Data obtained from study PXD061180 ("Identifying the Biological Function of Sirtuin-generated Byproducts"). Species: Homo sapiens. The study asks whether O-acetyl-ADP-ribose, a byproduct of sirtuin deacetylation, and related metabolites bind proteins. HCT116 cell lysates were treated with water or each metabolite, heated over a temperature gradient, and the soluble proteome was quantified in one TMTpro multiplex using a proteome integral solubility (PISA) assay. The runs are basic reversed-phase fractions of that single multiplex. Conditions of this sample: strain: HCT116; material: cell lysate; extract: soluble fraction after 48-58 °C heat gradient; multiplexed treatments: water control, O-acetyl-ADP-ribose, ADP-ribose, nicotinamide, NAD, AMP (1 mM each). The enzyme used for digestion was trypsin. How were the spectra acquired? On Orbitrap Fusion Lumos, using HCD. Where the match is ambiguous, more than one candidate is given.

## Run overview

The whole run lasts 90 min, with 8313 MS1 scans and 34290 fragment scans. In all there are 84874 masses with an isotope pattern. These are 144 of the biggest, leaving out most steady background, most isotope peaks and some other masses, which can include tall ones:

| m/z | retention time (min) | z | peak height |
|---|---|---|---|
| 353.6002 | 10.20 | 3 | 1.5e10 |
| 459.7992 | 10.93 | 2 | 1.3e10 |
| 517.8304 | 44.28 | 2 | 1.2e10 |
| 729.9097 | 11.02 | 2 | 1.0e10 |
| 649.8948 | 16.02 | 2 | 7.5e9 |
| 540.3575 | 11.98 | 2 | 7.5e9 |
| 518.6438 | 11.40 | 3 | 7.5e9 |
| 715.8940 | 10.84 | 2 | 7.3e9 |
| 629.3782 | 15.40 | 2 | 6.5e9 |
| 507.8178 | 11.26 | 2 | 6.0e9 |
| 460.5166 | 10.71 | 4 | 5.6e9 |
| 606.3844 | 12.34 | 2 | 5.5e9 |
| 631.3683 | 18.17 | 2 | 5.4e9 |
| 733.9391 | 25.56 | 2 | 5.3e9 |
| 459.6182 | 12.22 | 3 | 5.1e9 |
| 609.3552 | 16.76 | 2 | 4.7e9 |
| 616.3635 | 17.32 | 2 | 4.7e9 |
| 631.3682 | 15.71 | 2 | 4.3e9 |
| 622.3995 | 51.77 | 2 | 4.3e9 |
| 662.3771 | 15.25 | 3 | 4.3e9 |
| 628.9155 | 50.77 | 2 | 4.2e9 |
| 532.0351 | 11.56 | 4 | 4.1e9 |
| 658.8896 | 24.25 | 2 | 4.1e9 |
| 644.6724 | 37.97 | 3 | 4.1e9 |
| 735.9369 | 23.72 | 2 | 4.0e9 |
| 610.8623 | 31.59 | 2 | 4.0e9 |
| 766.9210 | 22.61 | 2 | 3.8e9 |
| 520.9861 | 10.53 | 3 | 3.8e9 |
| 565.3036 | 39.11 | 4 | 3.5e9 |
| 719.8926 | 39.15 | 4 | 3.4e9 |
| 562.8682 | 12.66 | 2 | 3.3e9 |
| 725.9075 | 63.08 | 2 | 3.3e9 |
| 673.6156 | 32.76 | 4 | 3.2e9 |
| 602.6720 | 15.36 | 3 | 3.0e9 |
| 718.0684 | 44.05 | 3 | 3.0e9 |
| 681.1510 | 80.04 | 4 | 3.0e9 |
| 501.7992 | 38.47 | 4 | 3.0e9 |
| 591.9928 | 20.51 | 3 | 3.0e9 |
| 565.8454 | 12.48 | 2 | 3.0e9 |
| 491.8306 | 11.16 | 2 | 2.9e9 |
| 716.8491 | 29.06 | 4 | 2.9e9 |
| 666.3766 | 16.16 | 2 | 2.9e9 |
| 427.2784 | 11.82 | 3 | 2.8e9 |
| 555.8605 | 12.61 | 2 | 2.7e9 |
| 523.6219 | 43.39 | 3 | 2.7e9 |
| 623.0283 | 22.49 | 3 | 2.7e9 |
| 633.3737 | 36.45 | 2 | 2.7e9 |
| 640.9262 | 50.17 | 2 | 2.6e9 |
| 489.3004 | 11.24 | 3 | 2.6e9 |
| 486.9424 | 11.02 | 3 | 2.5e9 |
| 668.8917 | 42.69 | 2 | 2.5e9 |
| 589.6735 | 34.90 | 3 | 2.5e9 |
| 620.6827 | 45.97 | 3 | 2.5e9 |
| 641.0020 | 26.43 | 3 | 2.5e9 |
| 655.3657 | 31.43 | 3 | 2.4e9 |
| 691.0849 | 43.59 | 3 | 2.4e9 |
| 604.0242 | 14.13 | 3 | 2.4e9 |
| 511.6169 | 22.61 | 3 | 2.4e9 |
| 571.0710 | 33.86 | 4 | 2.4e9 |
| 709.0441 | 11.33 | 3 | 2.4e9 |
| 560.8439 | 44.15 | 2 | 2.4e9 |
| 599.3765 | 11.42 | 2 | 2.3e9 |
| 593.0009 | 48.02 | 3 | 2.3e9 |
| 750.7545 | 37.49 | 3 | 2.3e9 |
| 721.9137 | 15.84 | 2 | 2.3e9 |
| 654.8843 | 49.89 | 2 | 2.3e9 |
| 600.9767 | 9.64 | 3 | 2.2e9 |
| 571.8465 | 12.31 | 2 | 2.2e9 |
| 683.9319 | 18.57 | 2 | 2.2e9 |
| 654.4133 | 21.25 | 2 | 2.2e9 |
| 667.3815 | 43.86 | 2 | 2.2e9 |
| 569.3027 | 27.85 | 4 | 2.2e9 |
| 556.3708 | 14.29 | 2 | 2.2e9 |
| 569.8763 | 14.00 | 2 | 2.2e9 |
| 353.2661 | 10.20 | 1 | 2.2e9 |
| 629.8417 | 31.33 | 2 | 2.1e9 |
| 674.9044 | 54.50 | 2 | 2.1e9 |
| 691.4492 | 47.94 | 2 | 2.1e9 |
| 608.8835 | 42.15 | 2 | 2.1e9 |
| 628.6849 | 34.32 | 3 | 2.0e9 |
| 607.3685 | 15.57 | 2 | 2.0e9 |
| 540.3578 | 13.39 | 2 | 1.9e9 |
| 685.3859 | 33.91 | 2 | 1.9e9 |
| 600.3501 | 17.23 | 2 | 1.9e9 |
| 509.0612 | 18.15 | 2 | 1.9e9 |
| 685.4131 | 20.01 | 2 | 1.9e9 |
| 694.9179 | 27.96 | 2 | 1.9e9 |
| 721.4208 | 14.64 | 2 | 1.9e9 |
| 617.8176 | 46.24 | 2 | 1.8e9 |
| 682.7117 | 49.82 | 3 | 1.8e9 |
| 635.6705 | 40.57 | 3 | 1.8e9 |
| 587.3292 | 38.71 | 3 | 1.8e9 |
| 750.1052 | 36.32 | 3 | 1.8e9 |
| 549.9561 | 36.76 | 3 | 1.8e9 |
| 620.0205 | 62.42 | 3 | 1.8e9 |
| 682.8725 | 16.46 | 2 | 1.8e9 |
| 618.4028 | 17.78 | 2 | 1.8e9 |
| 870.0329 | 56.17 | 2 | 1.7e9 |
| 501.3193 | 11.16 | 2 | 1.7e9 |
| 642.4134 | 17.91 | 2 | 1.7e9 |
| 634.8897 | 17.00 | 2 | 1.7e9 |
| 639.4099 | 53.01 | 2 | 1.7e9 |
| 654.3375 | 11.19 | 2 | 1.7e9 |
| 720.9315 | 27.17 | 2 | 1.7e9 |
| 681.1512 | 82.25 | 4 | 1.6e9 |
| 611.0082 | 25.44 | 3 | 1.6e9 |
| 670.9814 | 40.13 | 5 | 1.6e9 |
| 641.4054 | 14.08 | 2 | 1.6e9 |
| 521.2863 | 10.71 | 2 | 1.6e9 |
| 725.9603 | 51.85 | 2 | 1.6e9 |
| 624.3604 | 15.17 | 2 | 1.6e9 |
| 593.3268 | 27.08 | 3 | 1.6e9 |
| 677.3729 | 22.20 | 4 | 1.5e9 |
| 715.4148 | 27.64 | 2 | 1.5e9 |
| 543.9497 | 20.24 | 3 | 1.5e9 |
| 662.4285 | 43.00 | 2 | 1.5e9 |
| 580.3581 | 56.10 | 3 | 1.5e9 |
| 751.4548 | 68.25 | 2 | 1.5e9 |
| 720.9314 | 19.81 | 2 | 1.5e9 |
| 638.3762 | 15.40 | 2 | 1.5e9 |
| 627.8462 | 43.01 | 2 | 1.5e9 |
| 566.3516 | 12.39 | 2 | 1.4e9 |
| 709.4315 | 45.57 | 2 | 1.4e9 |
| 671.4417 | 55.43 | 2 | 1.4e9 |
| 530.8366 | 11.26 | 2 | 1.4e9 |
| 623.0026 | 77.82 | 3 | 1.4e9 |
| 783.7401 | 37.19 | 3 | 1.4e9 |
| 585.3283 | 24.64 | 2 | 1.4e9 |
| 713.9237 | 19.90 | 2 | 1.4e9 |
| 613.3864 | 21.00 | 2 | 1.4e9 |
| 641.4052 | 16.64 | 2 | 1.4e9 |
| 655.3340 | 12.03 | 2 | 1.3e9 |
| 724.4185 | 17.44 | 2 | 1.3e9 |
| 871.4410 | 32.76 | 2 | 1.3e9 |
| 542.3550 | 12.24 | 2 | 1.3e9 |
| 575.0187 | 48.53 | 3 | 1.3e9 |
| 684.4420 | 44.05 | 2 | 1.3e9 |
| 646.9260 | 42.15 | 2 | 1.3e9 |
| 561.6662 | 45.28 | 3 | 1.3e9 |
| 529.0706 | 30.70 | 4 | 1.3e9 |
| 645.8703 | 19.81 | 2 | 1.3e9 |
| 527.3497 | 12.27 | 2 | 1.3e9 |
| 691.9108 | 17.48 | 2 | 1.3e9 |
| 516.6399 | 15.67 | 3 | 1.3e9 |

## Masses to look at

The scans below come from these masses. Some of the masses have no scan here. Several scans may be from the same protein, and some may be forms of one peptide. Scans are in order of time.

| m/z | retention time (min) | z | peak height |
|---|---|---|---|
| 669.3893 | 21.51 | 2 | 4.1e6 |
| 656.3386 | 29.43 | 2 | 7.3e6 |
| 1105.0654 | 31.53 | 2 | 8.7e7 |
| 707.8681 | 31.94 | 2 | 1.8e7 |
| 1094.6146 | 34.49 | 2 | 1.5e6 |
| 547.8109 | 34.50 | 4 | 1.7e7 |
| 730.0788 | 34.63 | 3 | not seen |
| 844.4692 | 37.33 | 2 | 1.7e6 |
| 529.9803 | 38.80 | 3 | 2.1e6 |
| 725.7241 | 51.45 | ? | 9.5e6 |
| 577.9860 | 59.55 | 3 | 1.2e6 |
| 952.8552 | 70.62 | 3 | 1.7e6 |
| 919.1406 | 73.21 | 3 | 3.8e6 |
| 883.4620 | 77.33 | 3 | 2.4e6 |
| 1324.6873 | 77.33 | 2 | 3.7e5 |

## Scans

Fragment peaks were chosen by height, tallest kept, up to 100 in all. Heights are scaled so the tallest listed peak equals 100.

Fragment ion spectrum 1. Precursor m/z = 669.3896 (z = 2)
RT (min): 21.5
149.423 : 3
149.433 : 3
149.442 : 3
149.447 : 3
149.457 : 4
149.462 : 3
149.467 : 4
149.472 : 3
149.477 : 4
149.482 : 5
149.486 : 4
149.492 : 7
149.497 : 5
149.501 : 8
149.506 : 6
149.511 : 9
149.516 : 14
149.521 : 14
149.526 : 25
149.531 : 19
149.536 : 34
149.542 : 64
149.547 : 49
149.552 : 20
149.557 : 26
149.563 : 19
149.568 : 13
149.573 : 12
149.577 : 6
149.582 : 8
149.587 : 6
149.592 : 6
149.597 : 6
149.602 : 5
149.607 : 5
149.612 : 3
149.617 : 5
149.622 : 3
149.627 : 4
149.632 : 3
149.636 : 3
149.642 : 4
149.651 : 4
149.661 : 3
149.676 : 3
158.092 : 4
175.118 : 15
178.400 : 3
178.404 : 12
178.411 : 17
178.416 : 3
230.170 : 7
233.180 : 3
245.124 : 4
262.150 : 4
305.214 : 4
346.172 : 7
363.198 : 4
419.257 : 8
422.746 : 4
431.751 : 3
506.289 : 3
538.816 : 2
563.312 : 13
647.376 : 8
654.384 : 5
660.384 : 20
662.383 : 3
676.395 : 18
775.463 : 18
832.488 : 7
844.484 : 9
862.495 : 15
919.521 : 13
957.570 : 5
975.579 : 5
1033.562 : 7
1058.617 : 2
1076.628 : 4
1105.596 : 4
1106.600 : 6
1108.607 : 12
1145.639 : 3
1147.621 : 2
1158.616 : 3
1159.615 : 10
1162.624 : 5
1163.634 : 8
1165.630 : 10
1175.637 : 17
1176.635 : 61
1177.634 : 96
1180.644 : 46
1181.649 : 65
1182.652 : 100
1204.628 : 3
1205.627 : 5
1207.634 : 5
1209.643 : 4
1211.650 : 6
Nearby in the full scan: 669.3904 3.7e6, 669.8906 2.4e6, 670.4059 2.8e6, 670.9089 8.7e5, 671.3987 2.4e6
Top hit: [TMTpro]-NSGLVSITSR
Confidence: confident, 99%
Fragment assignments:
y1 +R: 175.118
y2 +S: 262.150
y3 +T: 363.198
y6 +VSI: 662.383
y8 +GL: 832.488
y9 +S: 919.521
b1 +[TMTpro]-N: 419.257
b2 +S: 506.289
b3 +G: 563.312
b4 +L: 676.395
b5 +V: 775.463
b6 +S: 862.495
b7 +I: 975.579
b8 +T: 1076.628
y1-NH3: 158.092
y2-NH3: 245.124
y3-NH3: 346.172
b6-H2O: 844.484
b7-H2O: 957.570
b8-H2O: 1058.617
b9-H2O: 1145.639
precursor-H2O(2+): 660.384
tag ion: 305.214

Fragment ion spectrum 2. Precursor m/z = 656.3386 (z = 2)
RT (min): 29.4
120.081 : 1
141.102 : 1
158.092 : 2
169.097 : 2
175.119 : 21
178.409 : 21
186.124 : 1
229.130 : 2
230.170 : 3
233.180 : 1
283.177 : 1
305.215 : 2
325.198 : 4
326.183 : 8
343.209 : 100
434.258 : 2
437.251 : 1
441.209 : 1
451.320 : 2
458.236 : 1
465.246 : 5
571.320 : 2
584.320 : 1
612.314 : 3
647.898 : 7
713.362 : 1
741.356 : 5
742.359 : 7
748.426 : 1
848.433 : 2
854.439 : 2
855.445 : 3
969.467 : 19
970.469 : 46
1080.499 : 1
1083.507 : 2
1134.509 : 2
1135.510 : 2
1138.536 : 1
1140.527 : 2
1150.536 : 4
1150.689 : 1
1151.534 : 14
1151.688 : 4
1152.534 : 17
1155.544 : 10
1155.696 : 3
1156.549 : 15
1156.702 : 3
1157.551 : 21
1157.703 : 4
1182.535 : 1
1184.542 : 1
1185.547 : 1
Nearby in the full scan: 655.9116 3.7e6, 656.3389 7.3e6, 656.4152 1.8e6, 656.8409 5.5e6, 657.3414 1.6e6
Top hit: [TMTpro]-C[Carbamidomethyl]FELDPAR
Confidence: confident, 99%
Fragment assignments:
y1 +R: 175.119
y3 +PA: 343.209
y4 +D: 458.236
y5 +L: 571.320
b1 +[TMTpro]-C[Carbamidomethyl]: 465.246
b2 +F: 612.314
b3 +E: 741.356
b4 +L: 854.439
b5 +D: 969.467
y1-NH3: 158.092
y2-NH3: 229.130
y3-H2O: 325.198
y3-NH3: 326.183
y4-NH3: 441.209
a1: 437.251
a2: 584.320
a3: 713.362
PA-CO internal: 141.102
PA internal: 169.097
imm. F: 120.081
tag ion: 305.215

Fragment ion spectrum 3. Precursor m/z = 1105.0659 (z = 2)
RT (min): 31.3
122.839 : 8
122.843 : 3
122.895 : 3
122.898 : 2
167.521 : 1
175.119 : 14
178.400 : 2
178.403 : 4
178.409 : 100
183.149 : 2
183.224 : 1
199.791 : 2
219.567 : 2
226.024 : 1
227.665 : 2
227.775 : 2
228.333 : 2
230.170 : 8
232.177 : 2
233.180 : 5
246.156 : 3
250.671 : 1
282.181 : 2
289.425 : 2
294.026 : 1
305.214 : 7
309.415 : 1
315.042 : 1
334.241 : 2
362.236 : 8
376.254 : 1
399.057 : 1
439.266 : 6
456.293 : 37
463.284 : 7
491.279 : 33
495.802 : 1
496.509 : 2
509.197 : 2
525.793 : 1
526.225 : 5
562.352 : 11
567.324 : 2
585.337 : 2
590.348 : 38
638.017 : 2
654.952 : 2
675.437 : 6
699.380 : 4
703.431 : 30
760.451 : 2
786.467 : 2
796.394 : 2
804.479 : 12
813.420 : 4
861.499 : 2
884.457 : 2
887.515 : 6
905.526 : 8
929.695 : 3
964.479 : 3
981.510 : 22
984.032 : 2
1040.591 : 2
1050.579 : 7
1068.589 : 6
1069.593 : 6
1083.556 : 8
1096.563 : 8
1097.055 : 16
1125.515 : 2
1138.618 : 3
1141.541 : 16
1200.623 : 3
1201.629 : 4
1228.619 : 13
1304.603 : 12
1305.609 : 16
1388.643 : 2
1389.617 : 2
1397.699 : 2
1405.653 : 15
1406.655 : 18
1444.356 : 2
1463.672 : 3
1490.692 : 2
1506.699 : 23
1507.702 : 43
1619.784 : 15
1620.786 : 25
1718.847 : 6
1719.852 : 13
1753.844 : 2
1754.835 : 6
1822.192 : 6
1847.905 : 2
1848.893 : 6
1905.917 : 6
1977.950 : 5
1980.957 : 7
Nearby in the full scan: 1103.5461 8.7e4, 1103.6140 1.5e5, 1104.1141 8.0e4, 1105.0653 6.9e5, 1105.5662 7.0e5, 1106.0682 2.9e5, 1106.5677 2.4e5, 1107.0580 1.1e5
Top hit: [TMTpro]-GEVITTYC[Carbamidomethyl]PANNEPIAR
Confidence: confident, 99%
Fragment assignments:
y1 +R: 175.119
y2 +A: 246.156
y4 +PI: 456.293
y5 +E: 585.337
y6 +N: 699.380
y7 +N: 813.420
y8 +A: 884.457
y9 +P: 981.510
y10 +C[Carbamidomethyl]: 1141.541
y11 +Y: 1304.603
y12 +T: 1405.653
y13 +T: 1506.699
y14 +I: 1619.784
y15 +V: 1718.847
y16 +E: 1847.905
b1 +[TMTpro]-G: 362.236
b2 +E: 491.279
b3 +V: 590.348
b4 +I: 703.431
b5 +T: 804.479
b6 +T: 905.526
b7 +Y: 1068.589
b8 +C[Carbamidomethyl]: 1228.619
b13: 1753.844
y4-NH3: 439.266
y5-H2O: 567.324
y7-NH3: 796.394
y9-NH3: 964.479
b5-H2O: 786.467
b6-H2O: 887.515
b7-H2O: 1050.579
a1: 334.241
a2: 463.284
a3: 562.352
a4: 675.437
a7: 1040.591
a8: 1200.623
PIA internal: 282.181
PANNE internal: 526.225
tag ion: 305.214
b7+i: 1069.593
a8+i: 1201.629
y11+i: 1305.609
y12+i: 1406.655
y14+i: 1620.786

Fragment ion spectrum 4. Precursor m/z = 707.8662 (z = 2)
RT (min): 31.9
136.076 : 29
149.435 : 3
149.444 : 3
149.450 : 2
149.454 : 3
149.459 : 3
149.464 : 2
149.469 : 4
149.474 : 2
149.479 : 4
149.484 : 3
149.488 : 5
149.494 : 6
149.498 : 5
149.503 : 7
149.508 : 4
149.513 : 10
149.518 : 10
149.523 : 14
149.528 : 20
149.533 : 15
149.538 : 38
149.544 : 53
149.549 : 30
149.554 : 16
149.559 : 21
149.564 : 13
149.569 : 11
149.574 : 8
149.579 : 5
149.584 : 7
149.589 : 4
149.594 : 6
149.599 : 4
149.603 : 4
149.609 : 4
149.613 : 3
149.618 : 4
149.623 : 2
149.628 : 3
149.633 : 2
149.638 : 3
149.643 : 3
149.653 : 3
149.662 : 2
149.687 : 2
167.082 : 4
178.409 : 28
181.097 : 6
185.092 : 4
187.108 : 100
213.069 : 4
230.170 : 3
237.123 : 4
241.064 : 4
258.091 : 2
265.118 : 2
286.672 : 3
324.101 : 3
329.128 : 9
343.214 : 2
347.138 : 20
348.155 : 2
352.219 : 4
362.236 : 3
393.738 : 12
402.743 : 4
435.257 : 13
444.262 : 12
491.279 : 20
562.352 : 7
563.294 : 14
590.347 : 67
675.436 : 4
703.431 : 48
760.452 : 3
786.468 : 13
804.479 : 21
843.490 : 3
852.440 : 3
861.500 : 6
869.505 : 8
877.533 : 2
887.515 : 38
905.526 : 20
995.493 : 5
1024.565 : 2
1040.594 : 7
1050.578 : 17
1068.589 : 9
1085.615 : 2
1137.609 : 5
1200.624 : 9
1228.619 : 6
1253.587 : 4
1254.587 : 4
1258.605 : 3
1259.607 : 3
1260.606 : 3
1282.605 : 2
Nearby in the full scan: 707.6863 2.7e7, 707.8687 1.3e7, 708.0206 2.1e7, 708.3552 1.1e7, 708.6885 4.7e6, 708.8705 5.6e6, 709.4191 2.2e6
Relative to scan 3, this peptide measures about 794.40 Da lighter. Shared peaks include scan 3's b1, b2, b3, b4, b5, b6, b7 and b8. Moved by the same mass: scan 3's y9 to 187.108 (y2 here), y10 to 347.138 (y3 here).
Top hit: [TMTpro]-GEVITTYC[Carbamidomethyl]PA
Confidence: confident, 99%
Fragment assignments:
y2 +PA: 187.108
y3 +C[Carbamidomethyl]: 347.138
b1 +[TMTpro]-G: 362.236
b2 +E: 491.279
b3 +V: 590.347
b4 +I: 703.431
b5 +T: 804.479
b6 +T: 905.526
b7 +Y: 1068.589
b8 +C[Carbamidomethyl]: 1228.619
y3-H2O: 329.128
b5-H2O: 786.468
b6-H2O: 887.515
b7-H2O: 1050.578
a3: 562.352
a4: 675.436
a6: 877.533
a7: 1040.594
a8: 1200.624
TY-CO internal: 237.123
C[Carbamidomethyl]P internal: 258.091
TY internal: 265.118
YC[Carbamidomethyl] internal: 324.101
imm. Y: 136.076

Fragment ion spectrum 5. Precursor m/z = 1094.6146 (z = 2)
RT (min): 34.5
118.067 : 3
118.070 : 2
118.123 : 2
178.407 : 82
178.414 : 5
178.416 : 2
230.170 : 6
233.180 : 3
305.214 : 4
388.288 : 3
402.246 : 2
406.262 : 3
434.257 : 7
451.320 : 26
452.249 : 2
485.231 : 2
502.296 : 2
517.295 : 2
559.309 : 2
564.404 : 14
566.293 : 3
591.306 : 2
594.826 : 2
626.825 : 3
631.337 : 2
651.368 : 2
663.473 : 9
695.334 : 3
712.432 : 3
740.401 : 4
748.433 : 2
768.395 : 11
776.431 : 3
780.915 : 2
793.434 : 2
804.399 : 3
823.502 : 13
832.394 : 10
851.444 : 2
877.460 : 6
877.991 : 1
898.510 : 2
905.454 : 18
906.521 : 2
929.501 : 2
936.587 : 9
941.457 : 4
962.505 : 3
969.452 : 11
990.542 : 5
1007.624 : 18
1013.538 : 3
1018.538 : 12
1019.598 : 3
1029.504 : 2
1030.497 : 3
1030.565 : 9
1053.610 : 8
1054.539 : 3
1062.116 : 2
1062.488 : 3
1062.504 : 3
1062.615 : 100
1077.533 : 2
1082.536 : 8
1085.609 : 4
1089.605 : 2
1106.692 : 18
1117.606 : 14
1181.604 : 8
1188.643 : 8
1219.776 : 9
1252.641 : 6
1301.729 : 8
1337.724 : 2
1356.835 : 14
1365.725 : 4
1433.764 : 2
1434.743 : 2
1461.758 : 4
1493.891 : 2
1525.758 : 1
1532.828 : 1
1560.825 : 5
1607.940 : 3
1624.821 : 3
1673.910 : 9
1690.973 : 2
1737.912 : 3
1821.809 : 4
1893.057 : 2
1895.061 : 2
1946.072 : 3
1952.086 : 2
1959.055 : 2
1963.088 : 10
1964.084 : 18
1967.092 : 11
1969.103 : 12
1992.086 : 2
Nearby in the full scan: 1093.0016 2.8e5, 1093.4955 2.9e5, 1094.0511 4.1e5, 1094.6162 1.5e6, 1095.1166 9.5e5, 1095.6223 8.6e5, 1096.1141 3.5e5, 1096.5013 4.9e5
Top hit: [TMTpro]-EM[Oxidation]GGHHIVALC[Carbamidomethyl]VLK[TMTpro]
Confidence: confident, 99%
Fragment assignments:
y1 +K[TMTpro]: 451.320
y2 +L: 564.404
y3 +V: 663.473
y4 +C[Carbamidomethyl]: 823.502
y5 +L: 936.587
y6 +A: 1007.624
y7 +V: 1106.692
y8 +I: 1219.776
y9 +H: 1356.835
y10 +H: 1493.891
y12 +GG: 1607.940
y13(2+) +M[Oxidation]: 877.991
b1 +[TMTpro]-E: 434.257
b4 +M[Oxidation]GG: 695.334
b5 +H: 832.394
b6 +H: 969.452
b7 +I: 1082.536
b8 +V: 1181.604
b8(2+): 591.306
b9 +A: 1252.641
b9(2+): 626.825
b10 +L: 1365.725
b11 +C[Carbamidomethyl]: 1525.758
b12 +V: 1624.821
b13 +L: 1737.912
y13-CH4SO: 1690.973
b2-CH4SO: 517.295
b4-CH4SO: 631.337
b5-CH4SO: 768.395
b6-CH4SO: 905.454
b7-CH4SO: 1018.538
b8-CH4SO: 1117.606
b9-CH4SO: 1188.643
b10-CH4SO: 1301.729
b11-CH4SO: 1461.758
b12-CH4SO: 1560.825
b13-CH4SO: 1673.910
a1: 406.262
a5: 804.399
a6: 941.457
a7: 1054.539
a10: 1337.724
precursor-CH4SO(2+): 1062.615
precursor-H2O(2+): 1085.609
tag ion: 305.214

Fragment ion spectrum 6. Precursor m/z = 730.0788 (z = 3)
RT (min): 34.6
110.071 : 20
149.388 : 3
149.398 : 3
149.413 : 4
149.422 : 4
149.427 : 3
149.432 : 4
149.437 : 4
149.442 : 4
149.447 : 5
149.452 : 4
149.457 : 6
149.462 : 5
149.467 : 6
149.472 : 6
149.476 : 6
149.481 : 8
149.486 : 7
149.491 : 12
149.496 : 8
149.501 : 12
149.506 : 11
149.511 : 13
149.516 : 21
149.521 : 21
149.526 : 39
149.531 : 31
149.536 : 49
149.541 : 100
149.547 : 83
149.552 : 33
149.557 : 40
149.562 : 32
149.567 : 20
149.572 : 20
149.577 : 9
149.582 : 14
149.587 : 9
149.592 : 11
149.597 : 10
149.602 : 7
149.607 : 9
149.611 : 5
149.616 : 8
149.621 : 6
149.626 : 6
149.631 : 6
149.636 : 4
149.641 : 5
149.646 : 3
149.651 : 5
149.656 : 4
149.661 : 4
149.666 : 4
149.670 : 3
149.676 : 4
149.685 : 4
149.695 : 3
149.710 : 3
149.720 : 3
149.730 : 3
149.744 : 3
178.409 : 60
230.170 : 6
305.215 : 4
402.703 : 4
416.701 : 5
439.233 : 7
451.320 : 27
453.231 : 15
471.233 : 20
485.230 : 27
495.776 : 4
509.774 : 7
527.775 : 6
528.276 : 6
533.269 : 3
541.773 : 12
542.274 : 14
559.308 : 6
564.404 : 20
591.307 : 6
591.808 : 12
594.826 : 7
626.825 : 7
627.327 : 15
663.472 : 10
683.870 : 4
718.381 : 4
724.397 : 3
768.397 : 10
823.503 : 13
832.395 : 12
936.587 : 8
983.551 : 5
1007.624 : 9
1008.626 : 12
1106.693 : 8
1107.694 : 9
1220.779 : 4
Same neutral mass as scan 5, in a different charge state and at about the same time. The peaks in common include that scan's b9(2+), y1, y2, y3, y4, y5, y6 and y7.
Top hit: [TMTpro]-EM[Oxidation]GGHHIVALC[Carbamidomethyl]VLK[TMTpro]
Confidence: confident, 99%
Fragment assignments:
y1 +K[TMTpro]: 451.320
y2 +L: 564.404
y3 +V: 663.472
y4 +C[Carbamidomethyl]: 823.503
y5 +L: 936.587
y6 +A: 1007.624
y7 +V: 1106.693
b5: 832.395
b5(2+): 416.701
b6(2+) +H: 485.230
b7(2+) +I: 541.773
b8(2+) +V: 591.307
b9(2+) +A: 626.825
b5-CH4SO: 768.397
precursor-NH3(3+): 724.397
imm. H: 110.071
tag ion: 305.215
b7(2+)+i: 542.274
y7+i: 1107.694

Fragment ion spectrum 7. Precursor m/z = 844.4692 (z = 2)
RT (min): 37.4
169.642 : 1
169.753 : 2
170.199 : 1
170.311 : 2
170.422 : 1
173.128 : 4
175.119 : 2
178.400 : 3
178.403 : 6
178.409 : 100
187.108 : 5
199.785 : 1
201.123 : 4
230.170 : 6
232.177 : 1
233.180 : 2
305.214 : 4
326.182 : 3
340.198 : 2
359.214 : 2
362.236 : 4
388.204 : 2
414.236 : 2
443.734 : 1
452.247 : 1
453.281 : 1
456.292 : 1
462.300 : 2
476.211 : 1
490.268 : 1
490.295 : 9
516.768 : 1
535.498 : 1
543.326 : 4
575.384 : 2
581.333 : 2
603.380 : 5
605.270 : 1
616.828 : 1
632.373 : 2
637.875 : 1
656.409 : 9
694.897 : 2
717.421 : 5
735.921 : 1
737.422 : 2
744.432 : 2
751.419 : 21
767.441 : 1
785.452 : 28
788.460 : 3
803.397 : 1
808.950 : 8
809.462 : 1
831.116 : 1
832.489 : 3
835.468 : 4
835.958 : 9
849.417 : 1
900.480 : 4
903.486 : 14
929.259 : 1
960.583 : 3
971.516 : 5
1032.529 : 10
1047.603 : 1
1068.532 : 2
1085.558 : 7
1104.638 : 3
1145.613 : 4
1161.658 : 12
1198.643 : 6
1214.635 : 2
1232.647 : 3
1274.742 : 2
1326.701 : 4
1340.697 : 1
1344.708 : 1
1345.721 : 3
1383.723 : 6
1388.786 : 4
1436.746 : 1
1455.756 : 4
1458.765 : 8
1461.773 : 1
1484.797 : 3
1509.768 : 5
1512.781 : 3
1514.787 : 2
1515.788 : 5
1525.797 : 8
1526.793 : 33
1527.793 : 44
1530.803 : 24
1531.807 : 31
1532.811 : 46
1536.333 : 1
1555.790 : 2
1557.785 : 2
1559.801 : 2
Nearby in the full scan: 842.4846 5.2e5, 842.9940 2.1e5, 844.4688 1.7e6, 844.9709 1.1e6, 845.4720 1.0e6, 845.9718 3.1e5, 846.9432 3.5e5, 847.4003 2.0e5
Top hit: [TMTpro]-GQLNADEISLRPA
Confidence: confident, 99%
Fragment assignments:
y2 +PA: 187.108
y4 +LR: 456.292
y5 +S: 543.326
y6 +I: 656.409
y7 +E: 785.452
y8 +D: 900.480
y9 +A: 971.516
y10 +N: 1085.558
y11 +L: 1198.643
y12 +Q: 1326.701
b1 +[TMTpro]-G: 362.236
b2 +Q: 490.295
b3 +L: 603.380
b4 +N: 717.421
b5 +A: 788.460
b6 +D: 903.486
b7 +E: 1032.529
b8 +I: 1145.613
b9 +S: 1232.647
b10 +L: 1345.721
b11(2+) +R: 751.419
y3-NH3: 326.182
y7-H2O: 767.441
y10-NH3: 1068.532
b9-H2O: 1214.635
b11-NH3: 1484.797
a2: 462.300
a3: 575.384
precursor-H2O(2+): 835.468
precursor-NH3(2+): 835.958
tag ion: 305.214

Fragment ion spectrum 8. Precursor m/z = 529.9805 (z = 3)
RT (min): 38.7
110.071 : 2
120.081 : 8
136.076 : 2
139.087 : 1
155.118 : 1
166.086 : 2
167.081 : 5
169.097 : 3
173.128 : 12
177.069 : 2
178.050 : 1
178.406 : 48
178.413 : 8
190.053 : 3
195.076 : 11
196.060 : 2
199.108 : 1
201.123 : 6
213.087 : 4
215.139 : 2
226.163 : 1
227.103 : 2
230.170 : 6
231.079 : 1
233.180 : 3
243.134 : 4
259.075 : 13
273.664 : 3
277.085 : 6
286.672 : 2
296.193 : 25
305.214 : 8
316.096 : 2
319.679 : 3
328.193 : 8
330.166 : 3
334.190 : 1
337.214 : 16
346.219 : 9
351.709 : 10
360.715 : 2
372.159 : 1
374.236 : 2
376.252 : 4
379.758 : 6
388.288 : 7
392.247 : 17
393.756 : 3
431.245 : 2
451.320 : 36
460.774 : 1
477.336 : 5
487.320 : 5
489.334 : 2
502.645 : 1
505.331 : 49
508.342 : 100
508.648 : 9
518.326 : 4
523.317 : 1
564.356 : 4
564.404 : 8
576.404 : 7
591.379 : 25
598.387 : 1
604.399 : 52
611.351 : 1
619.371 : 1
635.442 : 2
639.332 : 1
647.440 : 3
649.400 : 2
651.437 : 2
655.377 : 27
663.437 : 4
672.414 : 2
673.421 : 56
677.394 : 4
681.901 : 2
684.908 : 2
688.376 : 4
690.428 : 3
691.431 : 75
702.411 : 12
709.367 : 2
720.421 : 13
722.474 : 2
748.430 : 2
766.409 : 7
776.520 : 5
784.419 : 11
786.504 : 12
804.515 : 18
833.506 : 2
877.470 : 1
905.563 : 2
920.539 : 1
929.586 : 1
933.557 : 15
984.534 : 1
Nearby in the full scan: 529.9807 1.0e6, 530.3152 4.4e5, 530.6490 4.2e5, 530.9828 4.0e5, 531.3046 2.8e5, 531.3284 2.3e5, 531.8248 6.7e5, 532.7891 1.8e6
Top hit: [TMTpro]-SLVSLEM[Oxidation]GK[TMTpro]
Confidence: confident, 99%
Fragment assignments:
y1 +K[TMTpro]: 451.320
y1(2+): 226.163
y2 +G: 508.342
y3 +M[Oxidation]: 655.377
y3(2+): 328.193
y4 +E: 784.419
y6 +SL: 984.534
b1 +[TMTpro]-S: 392.247
b2 +L: 505.331
b3 +V: 604.399
b4 +S: 691.431
b5 +L: 804.515
b6 +E: 933.557
y3-CH4SO: 591.379
y3-CH4SO(2+): 296.193
y3-NH3(2+): 319.679
y4-CH4SO: 720.421
y4-H2O: 766.409
y5-CH4SO: 833.506
y6-CH4SO: 920.539
b2-H2O: 487.320
b4-H2O: 673.421
b5-H2O: 786.504
a2: 477.336
a3: 576.404
a4: 663.437
a5: 776.520
a6: 905.563
precursor-CH4SO(3+): 508.648
SL-CO internal: 173.128
SL internal: 201.123
LE-CO internal: 215.139
LE internal: 243.134
EM[Oxidation]-H2O internal: 259.075
EM[Oxidation] internal: 277.085
SLE internal: 330.166
tag ion: 305.214

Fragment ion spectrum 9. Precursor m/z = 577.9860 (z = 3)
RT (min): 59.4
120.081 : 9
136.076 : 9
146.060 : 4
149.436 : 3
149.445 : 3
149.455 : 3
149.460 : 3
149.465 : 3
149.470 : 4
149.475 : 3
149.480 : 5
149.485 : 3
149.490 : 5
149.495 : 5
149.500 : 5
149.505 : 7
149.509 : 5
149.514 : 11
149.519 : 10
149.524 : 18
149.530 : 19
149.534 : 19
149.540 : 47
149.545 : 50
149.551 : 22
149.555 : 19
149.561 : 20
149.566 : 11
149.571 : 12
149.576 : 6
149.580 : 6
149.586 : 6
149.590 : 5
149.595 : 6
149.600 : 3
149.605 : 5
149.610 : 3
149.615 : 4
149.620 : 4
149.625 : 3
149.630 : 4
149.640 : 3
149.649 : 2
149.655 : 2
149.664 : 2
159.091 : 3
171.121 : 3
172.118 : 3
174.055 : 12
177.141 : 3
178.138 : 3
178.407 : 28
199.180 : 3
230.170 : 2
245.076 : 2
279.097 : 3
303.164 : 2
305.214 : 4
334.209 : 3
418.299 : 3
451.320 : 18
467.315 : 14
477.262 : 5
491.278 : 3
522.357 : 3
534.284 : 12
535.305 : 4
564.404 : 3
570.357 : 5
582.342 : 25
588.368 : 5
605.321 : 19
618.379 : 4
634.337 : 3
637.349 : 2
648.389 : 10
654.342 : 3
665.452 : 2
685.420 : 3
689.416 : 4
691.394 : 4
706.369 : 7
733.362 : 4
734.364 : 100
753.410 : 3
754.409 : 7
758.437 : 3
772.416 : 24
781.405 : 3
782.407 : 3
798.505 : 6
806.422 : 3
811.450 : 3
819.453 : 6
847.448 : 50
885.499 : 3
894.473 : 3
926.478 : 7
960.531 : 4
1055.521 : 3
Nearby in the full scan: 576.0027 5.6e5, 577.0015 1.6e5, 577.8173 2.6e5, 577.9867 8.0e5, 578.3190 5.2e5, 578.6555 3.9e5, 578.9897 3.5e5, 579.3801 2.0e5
Top hit: not identified

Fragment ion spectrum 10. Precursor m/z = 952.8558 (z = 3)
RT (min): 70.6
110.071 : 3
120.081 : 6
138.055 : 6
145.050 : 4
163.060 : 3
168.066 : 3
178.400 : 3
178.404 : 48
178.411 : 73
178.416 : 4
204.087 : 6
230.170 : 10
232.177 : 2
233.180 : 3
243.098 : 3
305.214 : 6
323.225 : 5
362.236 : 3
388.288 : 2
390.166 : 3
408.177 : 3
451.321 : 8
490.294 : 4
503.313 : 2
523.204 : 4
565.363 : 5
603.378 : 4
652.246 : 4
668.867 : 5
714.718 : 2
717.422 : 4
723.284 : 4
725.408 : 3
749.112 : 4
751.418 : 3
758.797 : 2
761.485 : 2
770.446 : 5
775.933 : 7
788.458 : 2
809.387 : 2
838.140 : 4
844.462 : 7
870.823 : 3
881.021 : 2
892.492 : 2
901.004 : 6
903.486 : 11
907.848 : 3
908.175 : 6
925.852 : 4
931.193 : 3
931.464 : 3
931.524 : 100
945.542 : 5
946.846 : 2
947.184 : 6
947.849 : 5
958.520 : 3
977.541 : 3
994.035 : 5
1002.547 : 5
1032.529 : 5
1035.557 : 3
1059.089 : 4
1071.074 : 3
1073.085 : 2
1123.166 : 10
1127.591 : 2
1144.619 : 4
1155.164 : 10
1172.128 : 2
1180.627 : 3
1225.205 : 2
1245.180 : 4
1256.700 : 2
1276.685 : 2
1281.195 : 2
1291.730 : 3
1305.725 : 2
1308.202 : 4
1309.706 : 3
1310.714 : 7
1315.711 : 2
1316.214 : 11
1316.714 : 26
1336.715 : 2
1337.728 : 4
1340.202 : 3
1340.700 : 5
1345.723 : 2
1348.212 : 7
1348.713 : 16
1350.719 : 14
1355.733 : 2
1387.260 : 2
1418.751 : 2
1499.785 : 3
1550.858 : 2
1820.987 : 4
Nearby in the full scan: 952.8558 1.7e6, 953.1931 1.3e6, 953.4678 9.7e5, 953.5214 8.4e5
Compared with scan 7, this peptide measures about 1168.62 Da heavier. The peaks in common include that scan's b2, b3, b4, b5, b6, b7, b10 and b11(2+). Shifted by that mass: scan 7's y2 to 1355.733 (y9 here).
Top hit: [TMTpro]-GQLNADEISLRPAQSFLM[Oxidation]NK[TMTpro]
Confidence: fairly confident, 90%
Fragment assignments:
y1 +K[TMTpro]: 451.321
y2 +N: 565.363
y9: 1355.733
y14(2+): 977.541
y17(2+) +NAD: 1127.591
b1 +[TMTpro]-G: 362.236
b2 +Q: 490.294
b3 +L: 603.378
b4 +N: 717.422
b5 +A: 788.458
b6 +D: 903.486
b7 +E: 1032.529
b10 +ISL: 1345.723
b11(2+) +R: 751.418
b17(2+): 1073.085
y4-CH4SO: 761.485
y9-CH4SO: 1291.730
y9-H2O: 1337.728
y14-CH4SO(2+): 945.542
b5-H2O: 770.446
precursor-CH4SO(3+): 931.524
precursor-H2O(3+): 946.846
precursor-NH3(3+): 947.184
imm. F: 120.081
tag ion: 305.214

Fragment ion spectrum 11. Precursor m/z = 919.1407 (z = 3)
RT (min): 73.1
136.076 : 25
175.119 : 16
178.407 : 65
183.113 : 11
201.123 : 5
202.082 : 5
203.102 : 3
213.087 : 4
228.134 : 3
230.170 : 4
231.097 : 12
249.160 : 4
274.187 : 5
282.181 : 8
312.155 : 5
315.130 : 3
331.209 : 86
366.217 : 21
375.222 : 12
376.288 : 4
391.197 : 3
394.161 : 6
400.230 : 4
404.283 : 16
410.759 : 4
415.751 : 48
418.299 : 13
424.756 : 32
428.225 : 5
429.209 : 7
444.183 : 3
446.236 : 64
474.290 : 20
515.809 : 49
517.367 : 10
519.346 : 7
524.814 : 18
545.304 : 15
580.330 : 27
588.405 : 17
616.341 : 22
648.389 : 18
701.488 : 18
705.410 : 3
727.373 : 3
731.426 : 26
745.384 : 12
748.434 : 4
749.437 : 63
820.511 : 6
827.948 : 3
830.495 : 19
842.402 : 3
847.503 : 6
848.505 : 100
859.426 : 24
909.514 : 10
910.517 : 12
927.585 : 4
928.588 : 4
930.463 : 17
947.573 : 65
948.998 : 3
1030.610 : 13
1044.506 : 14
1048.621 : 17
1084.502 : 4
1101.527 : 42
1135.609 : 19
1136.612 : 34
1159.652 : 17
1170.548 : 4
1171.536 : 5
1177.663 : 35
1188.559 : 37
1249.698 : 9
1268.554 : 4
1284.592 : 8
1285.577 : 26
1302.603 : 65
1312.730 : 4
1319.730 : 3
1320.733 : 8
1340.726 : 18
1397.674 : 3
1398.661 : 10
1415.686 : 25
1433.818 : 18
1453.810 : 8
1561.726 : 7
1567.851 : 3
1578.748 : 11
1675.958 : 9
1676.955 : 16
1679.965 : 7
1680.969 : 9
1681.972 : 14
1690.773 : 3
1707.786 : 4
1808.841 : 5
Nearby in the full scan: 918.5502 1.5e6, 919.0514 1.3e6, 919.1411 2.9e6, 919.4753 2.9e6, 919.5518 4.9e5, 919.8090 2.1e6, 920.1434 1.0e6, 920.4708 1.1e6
Top hit: [TMTpro]-LTETVVTEYLNSGNANEAVN[Deamidated]GVR
Confidence: confident, 99%
Fragment assignments:
y1 +R: 175.119
y2 +V: 274.187
y3 +G: 331.209
y4 +N[Deamidated]: 446.236
y5 +V: 545.304
y6 +A: 616.341
y7 +E: 745.384
y8 +N: 859.426
y9 +A: 930.463
y10 +N: 1044.506
y11 +G: 1101.527
y12 +S: 1188.559
y13 +N: 1302.603
y14 +L: 1415.686
y15 +Y: 1578.748
y16 +E: 1707.786
y17 +T: 1808.841
b1 +[TMTpro]-L: 418.299
b2 +T: 519.346
b3 +E: 648.389
b4 +T: 749.437
b5 +V: 848.505
b6 +V: 947.573
b7 +T: 1048.621
b8 +E: 1177.663
b9 +Y: 1340.726
b10 +L: 1453.810
b11 +N: 1567.851
y4-H2O: 428.225
y4-NH3: 429.209
y7-H2O: 727.373
y8-NH3: 842.402
y11-NH3: 1084.502
y12-H2O: 1170.548
y12-NH3: 1171.536
y13-H2O: 1284.592
y13-NH3: 1285.577
y14-H2O: 1397.674
y14-NH3: 1398.661
y15-NH3: 1561.726
y16-NH3: 1690.773
b4-H2O: 731.426
b5-H2O: 830.495
b7-H2O: 1030.610
b8-H2O: 1159.652
a5: 820.511
a9: 1312.730
TV-H2O internal: 183.113
TV internal: 201.123
NS internal: 202.082
TE-CO internal: 203.102
TE-H2O internal: 213.087
LN internal: 228.134
TE internal: 231.097
ANE internal: 315.130
YLN internal: 391.197
TEY internal: 394.161
imm. Y: 136.076

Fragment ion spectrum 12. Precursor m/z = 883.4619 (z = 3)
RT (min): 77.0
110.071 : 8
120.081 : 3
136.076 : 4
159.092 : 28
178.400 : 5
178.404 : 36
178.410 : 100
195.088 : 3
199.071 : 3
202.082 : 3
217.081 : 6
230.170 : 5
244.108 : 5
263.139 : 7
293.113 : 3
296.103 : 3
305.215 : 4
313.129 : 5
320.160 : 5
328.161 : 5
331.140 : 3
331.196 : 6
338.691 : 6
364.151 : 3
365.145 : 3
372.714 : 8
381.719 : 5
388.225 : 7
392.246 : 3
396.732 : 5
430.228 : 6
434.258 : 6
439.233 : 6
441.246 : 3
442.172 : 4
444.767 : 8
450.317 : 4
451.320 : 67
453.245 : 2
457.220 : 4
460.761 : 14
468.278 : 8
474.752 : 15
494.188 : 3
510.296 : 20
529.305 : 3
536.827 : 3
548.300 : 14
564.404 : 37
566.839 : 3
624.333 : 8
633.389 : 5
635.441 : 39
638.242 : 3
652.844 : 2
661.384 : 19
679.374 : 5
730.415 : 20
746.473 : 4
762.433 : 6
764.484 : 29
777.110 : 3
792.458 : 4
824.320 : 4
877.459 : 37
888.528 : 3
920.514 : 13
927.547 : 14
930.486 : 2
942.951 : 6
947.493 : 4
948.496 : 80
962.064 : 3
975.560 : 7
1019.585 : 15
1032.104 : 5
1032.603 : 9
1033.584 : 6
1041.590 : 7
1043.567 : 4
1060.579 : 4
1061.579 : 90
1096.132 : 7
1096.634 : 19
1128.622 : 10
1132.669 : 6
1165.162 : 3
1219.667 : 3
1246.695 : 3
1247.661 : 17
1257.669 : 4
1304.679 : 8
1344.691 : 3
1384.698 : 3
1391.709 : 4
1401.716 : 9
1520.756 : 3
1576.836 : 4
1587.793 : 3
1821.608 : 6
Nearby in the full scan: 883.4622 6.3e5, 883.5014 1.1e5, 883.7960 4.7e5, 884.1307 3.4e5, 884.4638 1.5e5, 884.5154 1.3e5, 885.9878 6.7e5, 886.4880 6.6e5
Top hit: [TMTpro]-ENITDAIWGSESNYEAIK[TMTpro]
Confidence: confident, 99%
Fragment assignments:
y1 +K[TMTpro]: 451.320
y2 +I: 564.404
y3 +A: 635.441
y4 +E: 764.484
y5 +Y: 927.547
y6 +N: 1041.590
y7 +S: 1128.622
y8 +E: 1257.669
y9 +S: 1344.691
y10 +G: 1401.716
y11 +W: 1587.793
b1 +[TMTpro]-E: 434.258
b2 +N: 548.300
b3 +I: 661.384
b4 +T: 762.433
b5 +D: 877.459
b6 +A: 948.496
b7 +I: 1061.579
b8 +W: 1247.661
b9 +G: 1304.679
b10 +S: 1391.709
b11 +E: 1520.756
y4-H2O: 746.473
y10-NH3: 1384.698
b6-H2O: 930.486
b7-H2O: 1043.567
a3: 633.389
a7: 1033.584
a8: 1219.667
TD-H2O internal: 199.071
SN internal: 202.082
TD internal: 217.081
WG internal: 244.108
YE internal: 293.113
WGS-H2O internal: 313.129
WGS internal: 331.140
YEA internal: 364.151
SNY internal: 365.145
ESNY internal: 494.188
imm. Y: 136.076
imm. W: 159.092
tag ion: 305.215

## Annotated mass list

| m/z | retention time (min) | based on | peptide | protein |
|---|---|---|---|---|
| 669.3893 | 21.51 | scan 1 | [TMTpro]-NSGLVSITSR | NUP133 |
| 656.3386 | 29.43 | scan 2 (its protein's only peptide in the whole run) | [TMTpro]-C[Carbamidomethyl]FELDPAR | CDC20 (rests on one peptide) |
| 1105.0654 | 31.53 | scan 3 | [TMTpro]-GEVITTYC[Carbamidomethyl]PANNEPIAR | ALDH7A1 |
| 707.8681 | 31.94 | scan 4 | [TMTpro]-GEVITTYC[Carbamidomethyl]PA | ALDH7A1 |
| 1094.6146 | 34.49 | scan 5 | [TMTpro]-EM[Oxidation]GGHHIVALC[Carbamidomethyl]VLK[TMTpro] | HPRT1 |
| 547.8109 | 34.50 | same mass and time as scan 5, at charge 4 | [TMTpro]-EM[Oxidation]GGHHIVALC[Carbamidomethyl]VLK[TMTpro] | HPRT1 |
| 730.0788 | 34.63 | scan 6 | [TMTpro]-EM[Oxidation]GGHHIVALC[Carbamidomethyl]VLK[TMTpro] | HPRT1 |
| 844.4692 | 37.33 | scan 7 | [TMTpro]-GQLNADEISLRPA | EIF4G2 |
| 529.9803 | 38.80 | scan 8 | [TMTpro]-SLVSLEM[Oxidation]GK[TMTpro] | ALDH7A1 |
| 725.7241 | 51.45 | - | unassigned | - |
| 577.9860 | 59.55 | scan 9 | unassigned | - |
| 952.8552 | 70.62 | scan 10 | [TMTpro]-GQLNADEISLRPAQSFLM[Oxidation]NK[TMTpro] | EIF4G2 |
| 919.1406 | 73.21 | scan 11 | [TMTpro]-LTETVVTEYLNSGNANEAVN[Deamidated]GVR | EIF4G2 |
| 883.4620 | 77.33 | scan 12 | [TMTpro]-ENITDAIWGSESNYEAIK[TMTpro] | NUP133 |
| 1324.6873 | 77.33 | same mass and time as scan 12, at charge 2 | [TMTpro]-ENITDAIWGSESNYEAIK[TMTpro] | NUP133 |

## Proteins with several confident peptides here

- Scans 1 and 12: 2 peptides of Nuclear pore complex protein Nup133 (NUP133, Q8WUM0). These scans cover residues 318-335 and 467-476 of its 1156 residues.
- Scans 3, 4 and 8: 3 peptides of Alpha-aminoadipic semialdehyde dehydrogenase (ALDH7A1, P49419). These scans cover residues 63-79 and 130-138 of its 539 residues.
- Scans 7, 10 and 11: 3 peptides of Eukaryotic translation initiation factor 4 gamma 2 (EIF4G2, P78344). These scans cover residues 465-484 and 547-569 of its 907 residues.